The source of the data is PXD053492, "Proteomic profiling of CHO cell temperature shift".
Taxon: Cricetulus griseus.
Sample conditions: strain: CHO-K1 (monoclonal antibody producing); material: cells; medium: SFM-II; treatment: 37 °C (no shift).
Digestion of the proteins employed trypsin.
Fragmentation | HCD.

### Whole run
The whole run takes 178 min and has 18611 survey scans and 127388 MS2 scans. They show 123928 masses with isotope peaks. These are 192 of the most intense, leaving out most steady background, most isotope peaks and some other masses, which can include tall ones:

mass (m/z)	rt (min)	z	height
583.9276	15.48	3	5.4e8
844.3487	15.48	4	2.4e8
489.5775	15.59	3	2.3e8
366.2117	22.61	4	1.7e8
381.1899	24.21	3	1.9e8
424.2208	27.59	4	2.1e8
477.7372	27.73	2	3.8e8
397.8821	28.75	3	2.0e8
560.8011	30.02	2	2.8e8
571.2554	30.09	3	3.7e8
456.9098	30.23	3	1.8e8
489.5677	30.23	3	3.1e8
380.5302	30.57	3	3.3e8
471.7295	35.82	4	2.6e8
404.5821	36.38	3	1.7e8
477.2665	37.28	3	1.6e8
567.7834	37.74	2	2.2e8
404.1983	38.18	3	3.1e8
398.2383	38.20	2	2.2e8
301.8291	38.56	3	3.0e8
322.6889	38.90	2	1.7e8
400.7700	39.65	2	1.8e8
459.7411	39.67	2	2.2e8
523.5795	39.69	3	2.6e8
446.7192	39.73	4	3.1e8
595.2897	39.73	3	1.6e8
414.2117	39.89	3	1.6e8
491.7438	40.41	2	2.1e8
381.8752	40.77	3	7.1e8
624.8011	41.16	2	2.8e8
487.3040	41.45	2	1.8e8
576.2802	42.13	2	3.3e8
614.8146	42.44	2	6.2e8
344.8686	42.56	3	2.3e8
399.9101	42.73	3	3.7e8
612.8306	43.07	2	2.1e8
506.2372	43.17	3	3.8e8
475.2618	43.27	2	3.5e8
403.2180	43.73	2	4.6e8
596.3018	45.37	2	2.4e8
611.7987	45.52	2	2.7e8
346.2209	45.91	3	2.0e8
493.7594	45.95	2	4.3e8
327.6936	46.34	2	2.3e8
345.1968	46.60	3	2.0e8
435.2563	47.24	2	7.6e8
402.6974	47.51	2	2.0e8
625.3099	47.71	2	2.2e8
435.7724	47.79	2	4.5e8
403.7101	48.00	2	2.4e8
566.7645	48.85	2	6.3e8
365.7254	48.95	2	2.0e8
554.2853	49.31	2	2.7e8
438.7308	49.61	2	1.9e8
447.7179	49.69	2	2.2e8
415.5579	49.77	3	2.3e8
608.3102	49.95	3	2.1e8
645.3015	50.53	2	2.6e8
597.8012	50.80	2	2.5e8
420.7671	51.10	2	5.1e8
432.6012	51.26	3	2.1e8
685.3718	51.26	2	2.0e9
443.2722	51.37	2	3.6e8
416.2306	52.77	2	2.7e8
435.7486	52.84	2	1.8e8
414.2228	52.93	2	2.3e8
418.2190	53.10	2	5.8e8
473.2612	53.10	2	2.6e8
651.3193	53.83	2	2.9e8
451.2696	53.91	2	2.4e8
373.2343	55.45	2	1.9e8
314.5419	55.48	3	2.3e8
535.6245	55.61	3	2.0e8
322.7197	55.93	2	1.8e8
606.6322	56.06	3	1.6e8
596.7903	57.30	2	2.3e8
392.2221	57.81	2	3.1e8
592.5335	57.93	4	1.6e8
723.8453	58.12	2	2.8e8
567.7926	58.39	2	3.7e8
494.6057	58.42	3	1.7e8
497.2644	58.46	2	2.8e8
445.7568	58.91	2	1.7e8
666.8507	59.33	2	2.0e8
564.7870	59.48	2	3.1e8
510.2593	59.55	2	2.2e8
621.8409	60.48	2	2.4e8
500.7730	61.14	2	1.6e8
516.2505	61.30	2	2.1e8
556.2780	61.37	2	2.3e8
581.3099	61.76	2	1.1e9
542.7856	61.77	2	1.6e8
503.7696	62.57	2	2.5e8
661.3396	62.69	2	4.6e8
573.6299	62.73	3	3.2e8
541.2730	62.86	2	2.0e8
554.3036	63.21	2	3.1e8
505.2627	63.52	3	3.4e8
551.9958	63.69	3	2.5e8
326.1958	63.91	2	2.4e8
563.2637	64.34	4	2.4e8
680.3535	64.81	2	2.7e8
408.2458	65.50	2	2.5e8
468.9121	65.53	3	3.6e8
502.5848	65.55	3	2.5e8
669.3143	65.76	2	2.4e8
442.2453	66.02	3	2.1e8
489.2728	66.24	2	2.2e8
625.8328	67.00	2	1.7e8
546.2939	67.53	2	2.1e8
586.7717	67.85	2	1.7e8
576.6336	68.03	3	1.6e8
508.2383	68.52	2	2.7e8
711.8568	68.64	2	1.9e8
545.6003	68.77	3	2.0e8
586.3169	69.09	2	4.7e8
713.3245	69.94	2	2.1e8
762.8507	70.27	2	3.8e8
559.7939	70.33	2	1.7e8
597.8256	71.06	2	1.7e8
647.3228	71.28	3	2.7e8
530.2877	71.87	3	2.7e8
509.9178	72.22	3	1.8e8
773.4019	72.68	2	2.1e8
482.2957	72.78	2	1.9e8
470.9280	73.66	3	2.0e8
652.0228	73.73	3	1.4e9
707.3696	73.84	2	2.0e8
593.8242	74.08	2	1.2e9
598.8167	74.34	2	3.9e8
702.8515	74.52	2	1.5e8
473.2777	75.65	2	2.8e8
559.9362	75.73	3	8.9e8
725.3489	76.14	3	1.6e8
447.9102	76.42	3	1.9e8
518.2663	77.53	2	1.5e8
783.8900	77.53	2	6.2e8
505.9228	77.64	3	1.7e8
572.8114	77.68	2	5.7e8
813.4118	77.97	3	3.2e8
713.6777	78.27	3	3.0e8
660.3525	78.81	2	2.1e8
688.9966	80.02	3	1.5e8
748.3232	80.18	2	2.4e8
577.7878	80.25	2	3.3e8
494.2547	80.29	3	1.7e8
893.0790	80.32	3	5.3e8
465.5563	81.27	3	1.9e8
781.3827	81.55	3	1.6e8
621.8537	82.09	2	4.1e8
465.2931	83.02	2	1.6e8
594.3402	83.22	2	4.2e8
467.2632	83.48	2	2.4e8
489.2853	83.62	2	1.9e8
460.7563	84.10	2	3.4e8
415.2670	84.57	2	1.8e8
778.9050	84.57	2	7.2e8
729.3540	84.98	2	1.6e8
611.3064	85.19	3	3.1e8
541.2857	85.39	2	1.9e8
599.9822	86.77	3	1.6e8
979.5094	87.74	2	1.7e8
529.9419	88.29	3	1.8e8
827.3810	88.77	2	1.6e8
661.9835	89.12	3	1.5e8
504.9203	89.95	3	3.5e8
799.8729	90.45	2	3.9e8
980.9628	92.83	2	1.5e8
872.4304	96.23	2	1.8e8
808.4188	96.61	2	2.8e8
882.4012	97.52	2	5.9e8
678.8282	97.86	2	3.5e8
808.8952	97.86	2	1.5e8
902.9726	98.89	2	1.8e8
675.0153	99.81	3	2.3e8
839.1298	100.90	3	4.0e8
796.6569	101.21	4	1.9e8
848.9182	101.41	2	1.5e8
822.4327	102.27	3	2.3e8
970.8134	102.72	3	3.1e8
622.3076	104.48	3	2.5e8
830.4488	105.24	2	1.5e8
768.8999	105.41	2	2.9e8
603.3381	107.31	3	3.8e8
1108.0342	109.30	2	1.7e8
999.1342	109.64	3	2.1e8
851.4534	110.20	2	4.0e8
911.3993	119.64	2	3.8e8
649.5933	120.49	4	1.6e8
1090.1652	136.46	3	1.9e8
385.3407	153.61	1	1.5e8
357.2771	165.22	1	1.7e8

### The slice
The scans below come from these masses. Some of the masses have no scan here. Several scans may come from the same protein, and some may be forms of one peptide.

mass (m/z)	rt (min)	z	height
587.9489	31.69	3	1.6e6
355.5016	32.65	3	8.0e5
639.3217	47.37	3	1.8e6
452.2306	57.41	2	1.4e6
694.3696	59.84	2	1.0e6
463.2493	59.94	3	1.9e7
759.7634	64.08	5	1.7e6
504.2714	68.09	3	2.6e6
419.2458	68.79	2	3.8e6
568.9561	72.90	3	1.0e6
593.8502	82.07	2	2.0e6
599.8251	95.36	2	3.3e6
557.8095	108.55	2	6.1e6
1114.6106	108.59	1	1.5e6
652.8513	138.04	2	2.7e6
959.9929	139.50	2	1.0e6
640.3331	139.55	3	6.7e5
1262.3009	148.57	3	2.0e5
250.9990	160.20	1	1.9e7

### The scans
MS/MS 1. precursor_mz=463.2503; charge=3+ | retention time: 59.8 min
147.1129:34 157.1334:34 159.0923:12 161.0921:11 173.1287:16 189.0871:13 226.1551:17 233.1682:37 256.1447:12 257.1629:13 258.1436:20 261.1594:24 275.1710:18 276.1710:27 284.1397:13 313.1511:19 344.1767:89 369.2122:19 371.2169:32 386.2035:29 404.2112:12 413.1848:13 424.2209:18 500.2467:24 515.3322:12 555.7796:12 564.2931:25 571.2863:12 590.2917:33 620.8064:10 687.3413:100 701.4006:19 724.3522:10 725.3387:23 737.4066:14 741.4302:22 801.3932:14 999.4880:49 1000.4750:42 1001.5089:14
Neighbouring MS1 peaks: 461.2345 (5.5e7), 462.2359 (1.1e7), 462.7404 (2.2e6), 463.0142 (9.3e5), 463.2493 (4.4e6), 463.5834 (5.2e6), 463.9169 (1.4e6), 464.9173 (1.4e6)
What each peak is:
y1 +K 147.1129
y2 +Q 275.1710
y3 +E 404.2112
y4 +W 590.2917
y5 +P 687.3413
y5^2+ 344.1767
y6 +N 801.3932
y8 +PT 999.4880
y8^2+ 500.2467
y9^2+ +K 564.2931
b2 +LF 261.1594
b6 701.4006
y2-H2O 257.1629
y2-NH3 258.1436
y3-H2O 386.2035
y9-NH3^2+ 555.7796
a2 233.1682
internal-KP 226.1551
internal-PW-CO 256.1447
internal-FK 276.1710
internal-PW 284.1397
internal-PTN 313.1511
imm(W) 159.0923
Candidate sequences: {"LFKPTNPWEQK": "almost certain, 99%"}

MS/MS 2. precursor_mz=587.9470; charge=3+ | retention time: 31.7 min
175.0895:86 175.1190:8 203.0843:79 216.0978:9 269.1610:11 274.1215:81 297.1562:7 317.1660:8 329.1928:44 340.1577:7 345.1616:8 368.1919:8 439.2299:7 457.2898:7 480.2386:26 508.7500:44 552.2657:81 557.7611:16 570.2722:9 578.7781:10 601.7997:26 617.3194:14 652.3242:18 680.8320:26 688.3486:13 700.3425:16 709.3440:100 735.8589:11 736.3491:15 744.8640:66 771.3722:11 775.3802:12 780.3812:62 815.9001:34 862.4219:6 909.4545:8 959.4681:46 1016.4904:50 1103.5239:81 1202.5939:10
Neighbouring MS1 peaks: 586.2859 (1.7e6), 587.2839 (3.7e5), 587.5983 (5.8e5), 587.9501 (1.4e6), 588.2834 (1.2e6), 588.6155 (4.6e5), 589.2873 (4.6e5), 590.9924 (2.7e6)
What each peak is:
y1 +R 175.1190
y3 +PG 329.1928
y4 +K 457.2898
y5 +C(+57.02) 617.3194
y6 +A 688.3486
y7 +S 775.3802
y8 +S 862.4219
y9 +P 959.4681
y9^2+ 480.2386
y10 +G 1016.4904
y10^2+ 508.7500
y11 +S 1103.5239
y11^2+ 552.2657
y12 +V 1202.5939
y12^2+ 601.7997
y13^2+ +T 652.3242
y14^2+ +G 680.8320
y15^2+ +G 709.3440
y16^2+ +A 744.8640
y17^2+ +A 780.3812
y18^2+ +A 815.9001
b2 +MA 203.0843
b3 +A 274.1215
b4 +A 345.1616
y15-H2O^2+ 700.3425
y16-H2O^2+ 735.8589
y16-NH3^2+ 736.3491
y17-H2O^2+ 771.3722
a2 175.0895
a4 317.1660
internal-GGT 216.0978
Candidate sequences: {"MAAAGGTVSGPSSAC(+57.02)KPGR": "almost certain, 99%"}

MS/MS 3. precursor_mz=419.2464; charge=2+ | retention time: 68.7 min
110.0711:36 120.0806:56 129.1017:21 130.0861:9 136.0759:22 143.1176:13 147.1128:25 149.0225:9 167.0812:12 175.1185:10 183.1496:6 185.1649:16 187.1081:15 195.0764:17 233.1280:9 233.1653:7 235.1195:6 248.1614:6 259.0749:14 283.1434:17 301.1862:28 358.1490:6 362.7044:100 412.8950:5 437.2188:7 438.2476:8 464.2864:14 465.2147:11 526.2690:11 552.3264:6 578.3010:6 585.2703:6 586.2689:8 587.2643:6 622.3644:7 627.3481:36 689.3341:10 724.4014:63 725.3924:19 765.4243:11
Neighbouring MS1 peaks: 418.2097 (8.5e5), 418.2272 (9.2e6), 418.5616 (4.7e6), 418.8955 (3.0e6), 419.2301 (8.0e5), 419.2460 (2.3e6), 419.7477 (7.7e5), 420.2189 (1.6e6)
What each peak is:
y1 +K 147.1128
y4 +GFI 464.2864
y5 +Y 627.3481
y6 +P 724.4014
y6^2+ 362.7044
b5 578.3010
y1-H2O 129.1017
y1-NH3 130.0861
a2 183.1496
internal-PYGF 465.2147
imm(F) 120.0806
imm(Y) 136.0759
Candidate sequences: {"IPYGFIK": "almost certain, 98%"}

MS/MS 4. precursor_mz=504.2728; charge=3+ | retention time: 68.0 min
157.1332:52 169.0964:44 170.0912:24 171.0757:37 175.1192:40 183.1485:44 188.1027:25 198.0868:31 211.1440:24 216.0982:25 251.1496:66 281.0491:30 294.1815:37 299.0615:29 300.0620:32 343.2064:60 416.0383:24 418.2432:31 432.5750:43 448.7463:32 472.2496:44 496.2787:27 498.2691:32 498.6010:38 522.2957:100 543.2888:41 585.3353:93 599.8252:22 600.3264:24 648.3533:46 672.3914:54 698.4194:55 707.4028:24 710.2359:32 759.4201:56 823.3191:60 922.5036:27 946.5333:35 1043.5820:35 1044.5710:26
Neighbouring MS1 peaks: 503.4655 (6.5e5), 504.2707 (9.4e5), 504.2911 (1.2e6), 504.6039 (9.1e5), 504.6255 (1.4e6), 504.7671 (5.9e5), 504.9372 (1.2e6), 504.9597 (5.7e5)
What each peak is:
y1 +R 175.1192
y3 +PA 343.2064
y4 +E 472.2496
y5 +L 585.3353
y6 +L 698.4194
y7^2+ +H 418.2432
y8 +S 922.5036
y9^2+ +Y 543.2888
y10^2+ +L 599.8252
y11^2+ +P 648.3533
y11^3+ 432.5750
b2 +QS 216.0982
b2-H2O 198.0868
a2 188.1027
precursor-H2O^3+ 498.2691
precursor-NH3^3+ 498.6010
y10^2+ isotope 600.3264
Candidate sequences: {"QSPLYSHLLEPAR": "almost certain, 99%"}

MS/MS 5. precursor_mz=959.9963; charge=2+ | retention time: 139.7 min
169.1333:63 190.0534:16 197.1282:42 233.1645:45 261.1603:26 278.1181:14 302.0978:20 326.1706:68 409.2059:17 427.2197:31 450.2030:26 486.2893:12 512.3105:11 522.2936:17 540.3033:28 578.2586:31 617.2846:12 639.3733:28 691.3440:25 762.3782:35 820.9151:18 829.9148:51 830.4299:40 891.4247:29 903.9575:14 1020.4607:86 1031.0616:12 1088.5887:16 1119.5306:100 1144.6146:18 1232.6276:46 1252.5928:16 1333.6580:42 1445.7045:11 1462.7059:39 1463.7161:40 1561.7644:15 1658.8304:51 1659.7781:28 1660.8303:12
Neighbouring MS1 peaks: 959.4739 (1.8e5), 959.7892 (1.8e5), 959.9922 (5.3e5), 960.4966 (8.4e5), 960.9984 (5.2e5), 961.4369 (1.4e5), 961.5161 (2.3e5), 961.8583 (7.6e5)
What each peak is:
y4 450.2030
y5 +Q 578.2586
y6 +I 691.3440
y7 +A 762.3782
y8 +E 891.4247
y9 +E 1020.4607
y10 +V 1119.5306
y11 +L 1232.6276
y12 +T 1333.6580
y13 +E 1462.7059
y14 +V 1561.7644
y15 +P 1658.8304
y15^2+ 829.9148
b2 +IF 261.1603
y13-NH3 1445.7045
y15-H2O^2+ 820.9151
a2 233.1645
internal-PV-CO 169.1333
internal-PV 197.1282
internal-PVE 326.1706
internal-PVET 427.2197
internal-PVETL 540.3033
internal-PVETLV 639.3733
y13 isotope 1463.7161
Candidate sequences: {"IFPVETLVEEAIQCAEK": "almost certain, 99%"}

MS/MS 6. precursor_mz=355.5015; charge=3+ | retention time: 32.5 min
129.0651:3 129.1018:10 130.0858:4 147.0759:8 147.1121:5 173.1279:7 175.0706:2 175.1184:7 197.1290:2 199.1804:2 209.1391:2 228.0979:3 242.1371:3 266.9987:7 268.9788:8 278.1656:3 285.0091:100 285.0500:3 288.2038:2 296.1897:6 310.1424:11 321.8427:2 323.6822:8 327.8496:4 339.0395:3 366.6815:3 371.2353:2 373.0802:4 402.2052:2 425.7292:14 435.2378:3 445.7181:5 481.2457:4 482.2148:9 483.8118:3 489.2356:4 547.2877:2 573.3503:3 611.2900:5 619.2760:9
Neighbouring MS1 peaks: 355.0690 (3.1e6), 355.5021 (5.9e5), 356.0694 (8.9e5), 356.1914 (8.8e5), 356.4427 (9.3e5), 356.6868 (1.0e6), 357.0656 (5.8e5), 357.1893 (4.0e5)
What each peak is:
y1 +R 175.1184
y3 +FC(+57.02) 482.2148
y4 +H 619.2760
y4^2+ 310.1424
y5^2+ +L 366.6815
y6^2+ +A 402.2052
y7^2+ +S 445.7181
y8^2+ +S 489.2356
b2 +SS 175.0706
a2 147.0759
Candidate sequences: {"SSSALHFC(+57.02)R": "almost certain, 99%"}

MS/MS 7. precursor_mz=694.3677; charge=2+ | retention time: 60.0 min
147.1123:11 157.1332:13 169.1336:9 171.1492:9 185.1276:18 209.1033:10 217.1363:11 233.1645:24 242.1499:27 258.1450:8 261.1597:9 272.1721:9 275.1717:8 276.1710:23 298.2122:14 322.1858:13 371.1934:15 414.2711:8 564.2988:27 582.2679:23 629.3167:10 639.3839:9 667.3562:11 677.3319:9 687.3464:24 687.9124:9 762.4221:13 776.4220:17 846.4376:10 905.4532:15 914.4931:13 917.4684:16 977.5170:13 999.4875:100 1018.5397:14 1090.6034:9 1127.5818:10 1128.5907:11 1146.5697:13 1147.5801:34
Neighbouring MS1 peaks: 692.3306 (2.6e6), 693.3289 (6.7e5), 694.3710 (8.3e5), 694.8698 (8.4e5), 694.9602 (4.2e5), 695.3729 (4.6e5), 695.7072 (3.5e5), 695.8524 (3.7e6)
Same neutral mass as scan 1, in a different charge state and at about the same time. The peaks in common include that scan's b2, y1, y2, y5, y8 and y9^2+.
What each peak is:
y1 +K 147.1123
y2 +Q 275.1717
y5 +PWE 687.3464
y8 +PTN 999.4875
y9 +K 1127.5818
y9^2+ 564.2988
b2 +LF 261.1597
y2-NH3 258.1450
y10-NH3^2+ 629.3167
a2 233.1645
y9 isotope 1128.5907
Candidate sequences: {"LFKPTNPWEQK": "almost certain, 99%"}

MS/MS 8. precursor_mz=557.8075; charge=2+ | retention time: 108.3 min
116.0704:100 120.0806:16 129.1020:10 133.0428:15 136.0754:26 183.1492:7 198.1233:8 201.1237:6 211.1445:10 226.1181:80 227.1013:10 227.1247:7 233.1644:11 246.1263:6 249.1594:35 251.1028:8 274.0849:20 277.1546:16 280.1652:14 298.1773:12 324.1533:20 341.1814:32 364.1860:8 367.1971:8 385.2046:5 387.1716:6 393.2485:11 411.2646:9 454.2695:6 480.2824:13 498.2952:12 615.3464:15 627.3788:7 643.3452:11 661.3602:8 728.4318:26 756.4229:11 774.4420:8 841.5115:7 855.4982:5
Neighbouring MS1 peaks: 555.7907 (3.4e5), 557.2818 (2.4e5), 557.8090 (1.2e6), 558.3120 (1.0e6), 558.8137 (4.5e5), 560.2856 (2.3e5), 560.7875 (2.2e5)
What each peak is:
y1 +P 116.0704
y3 +PQ 341.1814
y4 +L 454.2695
b2 +IY 277.1546
b3 +S 364.1860
b6 +PLS 661.3602
b7 +L 774.4420
y2-H2O 226.1181
y2-NH3 227.1013
y3-NH3 324.1533
b6-H2O 643.3452
b7-H2O 756.4229
a2 249.1594
internal-PL-CO 183.1492
internal-LS 201.1237
internal-PL 211.1445
internal-YS 251.1028
internal-SPL-H2O 280.1652
internal-SPL 298.1773
imm(Y) 136.0754
Candidate sequences: {"IYSPLSLPQP": "almost certain, 99%"}

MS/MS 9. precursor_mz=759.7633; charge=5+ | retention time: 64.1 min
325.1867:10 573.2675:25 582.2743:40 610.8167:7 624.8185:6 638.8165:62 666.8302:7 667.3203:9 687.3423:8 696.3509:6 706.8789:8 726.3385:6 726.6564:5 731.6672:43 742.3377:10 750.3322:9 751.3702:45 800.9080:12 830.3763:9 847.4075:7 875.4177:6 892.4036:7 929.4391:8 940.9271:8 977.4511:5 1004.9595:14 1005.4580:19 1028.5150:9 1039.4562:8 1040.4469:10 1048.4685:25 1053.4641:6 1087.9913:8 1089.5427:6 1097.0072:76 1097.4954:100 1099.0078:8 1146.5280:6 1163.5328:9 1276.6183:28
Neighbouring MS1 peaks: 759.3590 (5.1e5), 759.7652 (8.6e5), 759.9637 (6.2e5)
What each peak is:
y12^2+ 742.3377
y16^2+ 940.9271
y18^2+ +GA 1004.9595
y19^2+ +S 1048.4685
y20^2+ +P 1097.0072
y20^3+ 731.6672
y21^2+ +V 1146.5280
b8 847.4075
b11 +TSQ 1163.5328
b11^2+ 582.2743
b12 +L 1276.6183
b12^2+ 638.8165
b13^2+ +P 687.3423
b14^2+ +Q 751.3702
b15^2+ +V 800.9080
y19-H2O^2+ 1039.4562
y20-H2O^2+ 1087.9913
b11-H2O^2+ 573.2675
internal-PQV 325.1867
y18^2+ isotope 1005.4580
Candidate sequences: {"SDVTHHAVTSQLPQVPSGAGSRPIGEQEEEEYETK at M+2": "highly likely, 90%"}

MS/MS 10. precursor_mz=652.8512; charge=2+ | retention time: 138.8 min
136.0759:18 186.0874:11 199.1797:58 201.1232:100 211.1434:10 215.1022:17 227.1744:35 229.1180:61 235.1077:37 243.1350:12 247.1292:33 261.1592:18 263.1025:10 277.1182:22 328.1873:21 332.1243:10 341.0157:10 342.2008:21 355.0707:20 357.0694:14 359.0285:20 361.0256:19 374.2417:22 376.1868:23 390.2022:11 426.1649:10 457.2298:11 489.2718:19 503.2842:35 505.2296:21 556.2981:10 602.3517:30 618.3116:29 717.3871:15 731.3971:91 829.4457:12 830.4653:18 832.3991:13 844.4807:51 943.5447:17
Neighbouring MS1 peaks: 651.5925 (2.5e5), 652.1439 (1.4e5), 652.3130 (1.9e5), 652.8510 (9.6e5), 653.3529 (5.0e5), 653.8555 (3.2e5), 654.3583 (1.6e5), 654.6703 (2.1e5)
What each peak is:
y2 +ID 247.1292
b2 +LI 227.1744
b3 +F 374.2417
b4 +E 503.2842
b5 +V 602.3517
b6 +E 731.3971
b7 +L 844.4807
b8 +V 943.5447
y2-H2O 229.1180
y5-H2O 556.2981
a2 199.1797
internal-VD 215.1022
internal-EL 243.1350
internal-IF 261.1592
internal-FE 277.1182
internal-LVD 328.1873
internal-VEL 342.2008
internal-FEV 376.1868
internal-IFE 390.2022
internal-ELVD 457.2298
internal-IFEV 489.2718
internal-FEVE 505.2296
Candidate sequences: {"LIFEVELVDID": "almost certain, 99%"}

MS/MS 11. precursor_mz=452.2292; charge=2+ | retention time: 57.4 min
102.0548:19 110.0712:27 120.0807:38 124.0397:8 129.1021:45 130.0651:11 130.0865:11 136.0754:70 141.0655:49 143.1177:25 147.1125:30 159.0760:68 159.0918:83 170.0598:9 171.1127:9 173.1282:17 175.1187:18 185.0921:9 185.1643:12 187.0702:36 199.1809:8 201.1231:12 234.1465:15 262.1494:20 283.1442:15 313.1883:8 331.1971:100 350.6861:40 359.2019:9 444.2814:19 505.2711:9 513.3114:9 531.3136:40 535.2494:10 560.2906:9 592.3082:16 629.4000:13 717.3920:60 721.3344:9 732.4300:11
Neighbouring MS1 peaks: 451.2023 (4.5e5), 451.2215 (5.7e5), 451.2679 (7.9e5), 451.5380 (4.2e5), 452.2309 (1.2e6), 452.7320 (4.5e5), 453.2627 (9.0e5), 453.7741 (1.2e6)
What each peak is:
y1 +K 147.1125
y2 +S 234.1465
y3 +P 331.1971
y4 +L 444.2814
y5 +S 531.3136
y6 +W 717.3920
y6^2+ 359.2019
b2 +GE 187.0702
y1-H2O 129.1021
y1-NH3 130.0865
y3-H2O 313.1883
y6-NH3^2+ 350.6861
a2 159.0760
internal-SL-CO 173.1282
internal-PS 185.0921
internal-SL 201.1231
imm(E) 102.0548
imm(W) 159.0918
Candidate sequences: {"GEWSLPSK": "almost certain, 99%"}

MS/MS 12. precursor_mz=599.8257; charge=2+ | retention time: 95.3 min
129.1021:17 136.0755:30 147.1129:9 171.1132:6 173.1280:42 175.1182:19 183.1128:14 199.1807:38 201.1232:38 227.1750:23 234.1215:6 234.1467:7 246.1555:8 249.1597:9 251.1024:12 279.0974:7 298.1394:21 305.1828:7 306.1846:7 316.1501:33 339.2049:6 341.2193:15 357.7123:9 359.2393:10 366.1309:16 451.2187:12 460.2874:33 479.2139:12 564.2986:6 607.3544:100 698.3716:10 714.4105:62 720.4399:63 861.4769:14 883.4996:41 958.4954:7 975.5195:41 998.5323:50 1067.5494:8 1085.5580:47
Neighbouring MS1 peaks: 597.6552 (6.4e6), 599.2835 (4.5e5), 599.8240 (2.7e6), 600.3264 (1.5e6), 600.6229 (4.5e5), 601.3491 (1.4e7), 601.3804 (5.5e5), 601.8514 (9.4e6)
What each peak is:
y1 +R 175.1182
y2 +A 246.1555
y3 +I 359.2393
y4 +T 460.2874
y5 +F 607.3544
y6 +L 720.4399
y7 +Y 883.4996
y8 +D 998.5323
y9 +S 1085.5580
b2 +LS 201.1232
b3 +D 316.1501
b4 +Y 479.2139
y9-H2O 1067.5494
b2-H2O 183.1128
b3-H2O 298.1394
a2 173.1280
a4 451.2187
internal-DY-CO 251.1024
internal-DY 279.0974
internal-SDY 366.1309
imm(Y) 136.0755
Candidate sequences: {"LSDYLFTIAR": "almost certain, 99%"}

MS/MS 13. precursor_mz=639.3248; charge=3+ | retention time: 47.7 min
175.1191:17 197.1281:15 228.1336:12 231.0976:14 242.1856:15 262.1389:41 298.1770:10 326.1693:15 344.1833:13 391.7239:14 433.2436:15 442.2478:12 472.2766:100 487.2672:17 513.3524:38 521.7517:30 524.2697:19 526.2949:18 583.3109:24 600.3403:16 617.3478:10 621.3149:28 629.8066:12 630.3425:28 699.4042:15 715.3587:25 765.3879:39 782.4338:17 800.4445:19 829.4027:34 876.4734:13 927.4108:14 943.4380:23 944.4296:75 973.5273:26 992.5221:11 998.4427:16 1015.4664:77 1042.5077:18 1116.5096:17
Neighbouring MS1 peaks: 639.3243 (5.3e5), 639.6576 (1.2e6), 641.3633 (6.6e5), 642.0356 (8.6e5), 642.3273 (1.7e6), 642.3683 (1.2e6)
What each peak is:
y2 +DK 262.1389
y5 +QPL 600.3403
y6 +D 715.3587
y7 +N 829.4027
y8 +D 944.4296
y9 +A 1015.4664
y10 +T 1116.5096
b2 +IK 242.1856
b4 +TE 472.2766
b6 +LN 699.4042
b7 +T 800.4445
y5-NH3 583.3109
y8-NH3 927.4108
y9-NH3 998.4427
b7-H2O 782.4338
b7-H2O^2+ 391.7239
b8-H2O^2+ 442.2478
internal-LN 228.1336
internal-TE 231.0976
internal-PLD 326.1693
internal-TEL 344.1833
Candidate sequences: {"IKTELNTTADNDQPLDK": "almost certain, 99%"}

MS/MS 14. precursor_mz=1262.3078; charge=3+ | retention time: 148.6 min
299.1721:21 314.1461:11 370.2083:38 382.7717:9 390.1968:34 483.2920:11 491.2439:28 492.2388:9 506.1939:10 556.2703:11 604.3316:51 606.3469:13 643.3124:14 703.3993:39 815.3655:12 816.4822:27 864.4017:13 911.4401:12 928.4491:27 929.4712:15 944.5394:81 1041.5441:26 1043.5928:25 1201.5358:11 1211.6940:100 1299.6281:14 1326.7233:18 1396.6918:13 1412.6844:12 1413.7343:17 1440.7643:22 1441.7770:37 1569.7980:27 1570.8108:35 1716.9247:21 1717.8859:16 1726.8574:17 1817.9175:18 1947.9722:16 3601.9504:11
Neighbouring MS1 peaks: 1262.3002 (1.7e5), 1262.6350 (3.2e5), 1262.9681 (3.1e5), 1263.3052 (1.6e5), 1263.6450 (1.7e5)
What each peak is:
y4 390.1968
y5 +T 491.2439
y6 +L 604.3316
y7 +V 703.3993
y8 +I 816.4822
y10 +GA 944.5394
y11 +V 1043.5928
y13 +PA 1211.6940
y13^2+ 606.3469
y14 +D 1326.7233
y15 +N 1440.7643
y16 +E 1569.7980
y18 +TF 1817.9175
b3 +ALN 299.1721
b4 +A 370.2083
b5 +L 483.2920
b6 +C(+57.02) 643.3124
b8 +N(+0.98)G 815.3655
b9 +L 928.4491
b10 +I 1041.5441
b12 +EE 1299.6281
b13 +L 1412.6844
b9-NH3 911.4401
internal-NQA 314.1461
y15 isotope 1441.7770
y16 isotope 1570.8108
Candidate sequences: {"ALNALC(+57.02)N(+0.98)GLIEELNQALETFENDPAVGAIVLTGGEK": "highly likely, 95%"}

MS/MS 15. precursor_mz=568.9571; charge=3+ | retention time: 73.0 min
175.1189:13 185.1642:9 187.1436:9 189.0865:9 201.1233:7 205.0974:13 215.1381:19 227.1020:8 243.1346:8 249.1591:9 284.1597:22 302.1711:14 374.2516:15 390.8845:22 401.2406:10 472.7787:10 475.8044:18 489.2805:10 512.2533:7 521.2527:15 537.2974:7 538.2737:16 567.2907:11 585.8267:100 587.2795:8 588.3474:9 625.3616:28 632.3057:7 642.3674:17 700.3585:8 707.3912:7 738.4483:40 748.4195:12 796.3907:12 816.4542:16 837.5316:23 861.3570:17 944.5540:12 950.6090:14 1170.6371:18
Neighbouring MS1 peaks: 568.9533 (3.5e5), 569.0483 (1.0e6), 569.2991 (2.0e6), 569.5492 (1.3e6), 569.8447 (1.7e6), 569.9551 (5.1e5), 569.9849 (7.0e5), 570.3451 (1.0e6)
What each peak is:
y1 +R 175.1189
y5 521.2527
y15^2+ 796.3907
b14^2+ 700.3585
a2 201.1233
a3 302.1711
Candidate sequences: {"LDTLNAEKDALSGAMR": "highly likely, 90%"}

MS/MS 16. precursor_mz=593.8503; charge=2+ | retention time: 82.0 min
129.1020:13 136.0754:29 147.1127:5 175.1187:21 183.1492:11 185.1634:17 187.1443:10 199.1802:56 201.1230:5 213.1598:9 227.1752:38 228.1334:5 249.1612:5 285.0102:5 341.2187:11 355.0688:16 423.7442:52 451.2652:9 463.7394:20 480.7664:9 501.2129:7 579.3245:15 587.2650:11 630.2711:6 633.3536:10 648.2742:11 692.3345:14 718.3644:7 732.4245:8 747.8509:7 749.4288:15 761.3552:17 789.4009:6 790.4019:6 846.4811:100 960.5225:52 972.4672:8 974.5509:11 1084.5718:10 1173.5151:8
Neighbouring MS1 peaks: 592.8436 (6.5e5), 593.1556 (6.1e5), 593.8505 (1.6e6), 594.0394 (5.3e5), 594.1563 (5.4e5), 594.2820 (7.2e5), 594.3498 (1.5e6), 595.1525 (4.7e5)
What each peak is:
y1 +R 175.1187
y3 +LY 451.2652
y4 +Q 579.3245
y6 +GL 749.4288
y7 +P 846.4811
y7^2+ 423.7442
y8 +N 960.5225
y8^2+ 480.7664
b2 +LL 227.1752
b3 +N 341.2187
a2 199.1802
internal-LN 228.1334
imm(Y) 136.0754
Candidate sequences: {"LLNPGLQLYR": "almost certain, 99%"}

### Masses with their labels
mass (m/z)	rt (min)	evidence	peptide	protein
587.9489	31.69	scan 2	MAAAGGTVSGPSSAC(+57.02)KPGR	E3 ubiquitin-protein ligase (A0A8C2N3Y1)
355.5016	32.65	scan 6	SSSALHFC(+57.02)R	Mmab
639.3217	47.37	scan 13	IKTELNTTADNDQPLDK	Paxbp1
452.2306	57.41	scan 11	GEWSLPSK	Abhd10
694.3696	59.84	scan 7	LFKPTNPWEQK	MT-ATP8
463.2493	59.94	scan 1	LFKPTNPWEQK	MT-ATP8
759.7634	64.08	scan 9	SDVTHHAVTSQLPQVPSGAGSRPIGEQEEEEYETK at M+2	E3 ubiquitin-protein ligase (A0A8C2N3Y1)
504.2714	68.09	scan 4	QSPLYSHLLEPAR	Arf-GAP with coiled-coil, ANK repeat and PH domain-containing protein (G3GSJ5)
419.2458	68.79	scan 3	IPYGFIK	Abhd10
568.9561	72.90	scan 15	LDTLNAEKDALSGAMR	Hip1r
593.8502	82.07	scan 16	LLNPGLQLYR	a variant or close relative of Arf-GAP with coiled-coil, ANK repeat and PH domain-containing protein (G3GSJ5)
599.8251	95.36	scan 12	LSDYLFTIAR	Mmab
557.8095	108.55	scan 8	IYSPLSLPQP	MT-ATP8
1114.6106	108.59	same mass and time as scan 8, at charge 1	IYSPLSLPQP	MT-ATP8
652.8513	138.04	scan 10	LIFEVELVDID	Fkbp3
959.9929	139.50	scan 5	IFPVETLVEEAIQCAEK	Echs1
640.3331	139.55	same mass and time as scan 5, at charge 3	IFPVETLVEEAIQCAEK	Echs1
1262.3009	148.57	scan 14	ALNALC(+57.02)N(+0.98)GLIEELNQALETFENDPAVGAIVLTGGEK	Echs1
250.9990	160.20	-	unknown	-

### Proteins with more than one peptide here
- Scans 1, 7 and 8: 2 peptides of ATP synthase F(0) complex subunit 8 (MT-ATP8, P14414). These scans cover residues 44-54 and 58-67 of its 67 residues.
- Scans 2 and 9: 2 peptides of E3 ubiquitin-protein ligase (A0A8C2N3Y1). These scans cover residues 240-258 and 1723-1757 of its 2613 residues.
- Scans 3 and 11: 2 peptides of Palmitoyl-protein thioesterase ABHD10, mitochondrial (Abhd10, A0A8C2QLE0). These scans cover residues 192-199 and 208-214 of its 297 residues.
- Scans 4 and 16: 2 peptides of Arf-GAP with coiled-coil, ANK repeat and PH domain-containing protein (I79_000610, G3GSJ5) or of its close relatives.
- Scans 5 and 14: 2 peptides of Enoyl-CoA hydratase, mitochondrial (Echs1, A0A9J7FPH4). These scans cover residues 57-92 and 212-228 of its 290 residues.
- Scans 6 and 12: 2 peptides of Corrinoid adenosyltransferase MMAB (Mmab, G3HI80). These scans cover residues 172-180 and 210-219 of its 237 residues.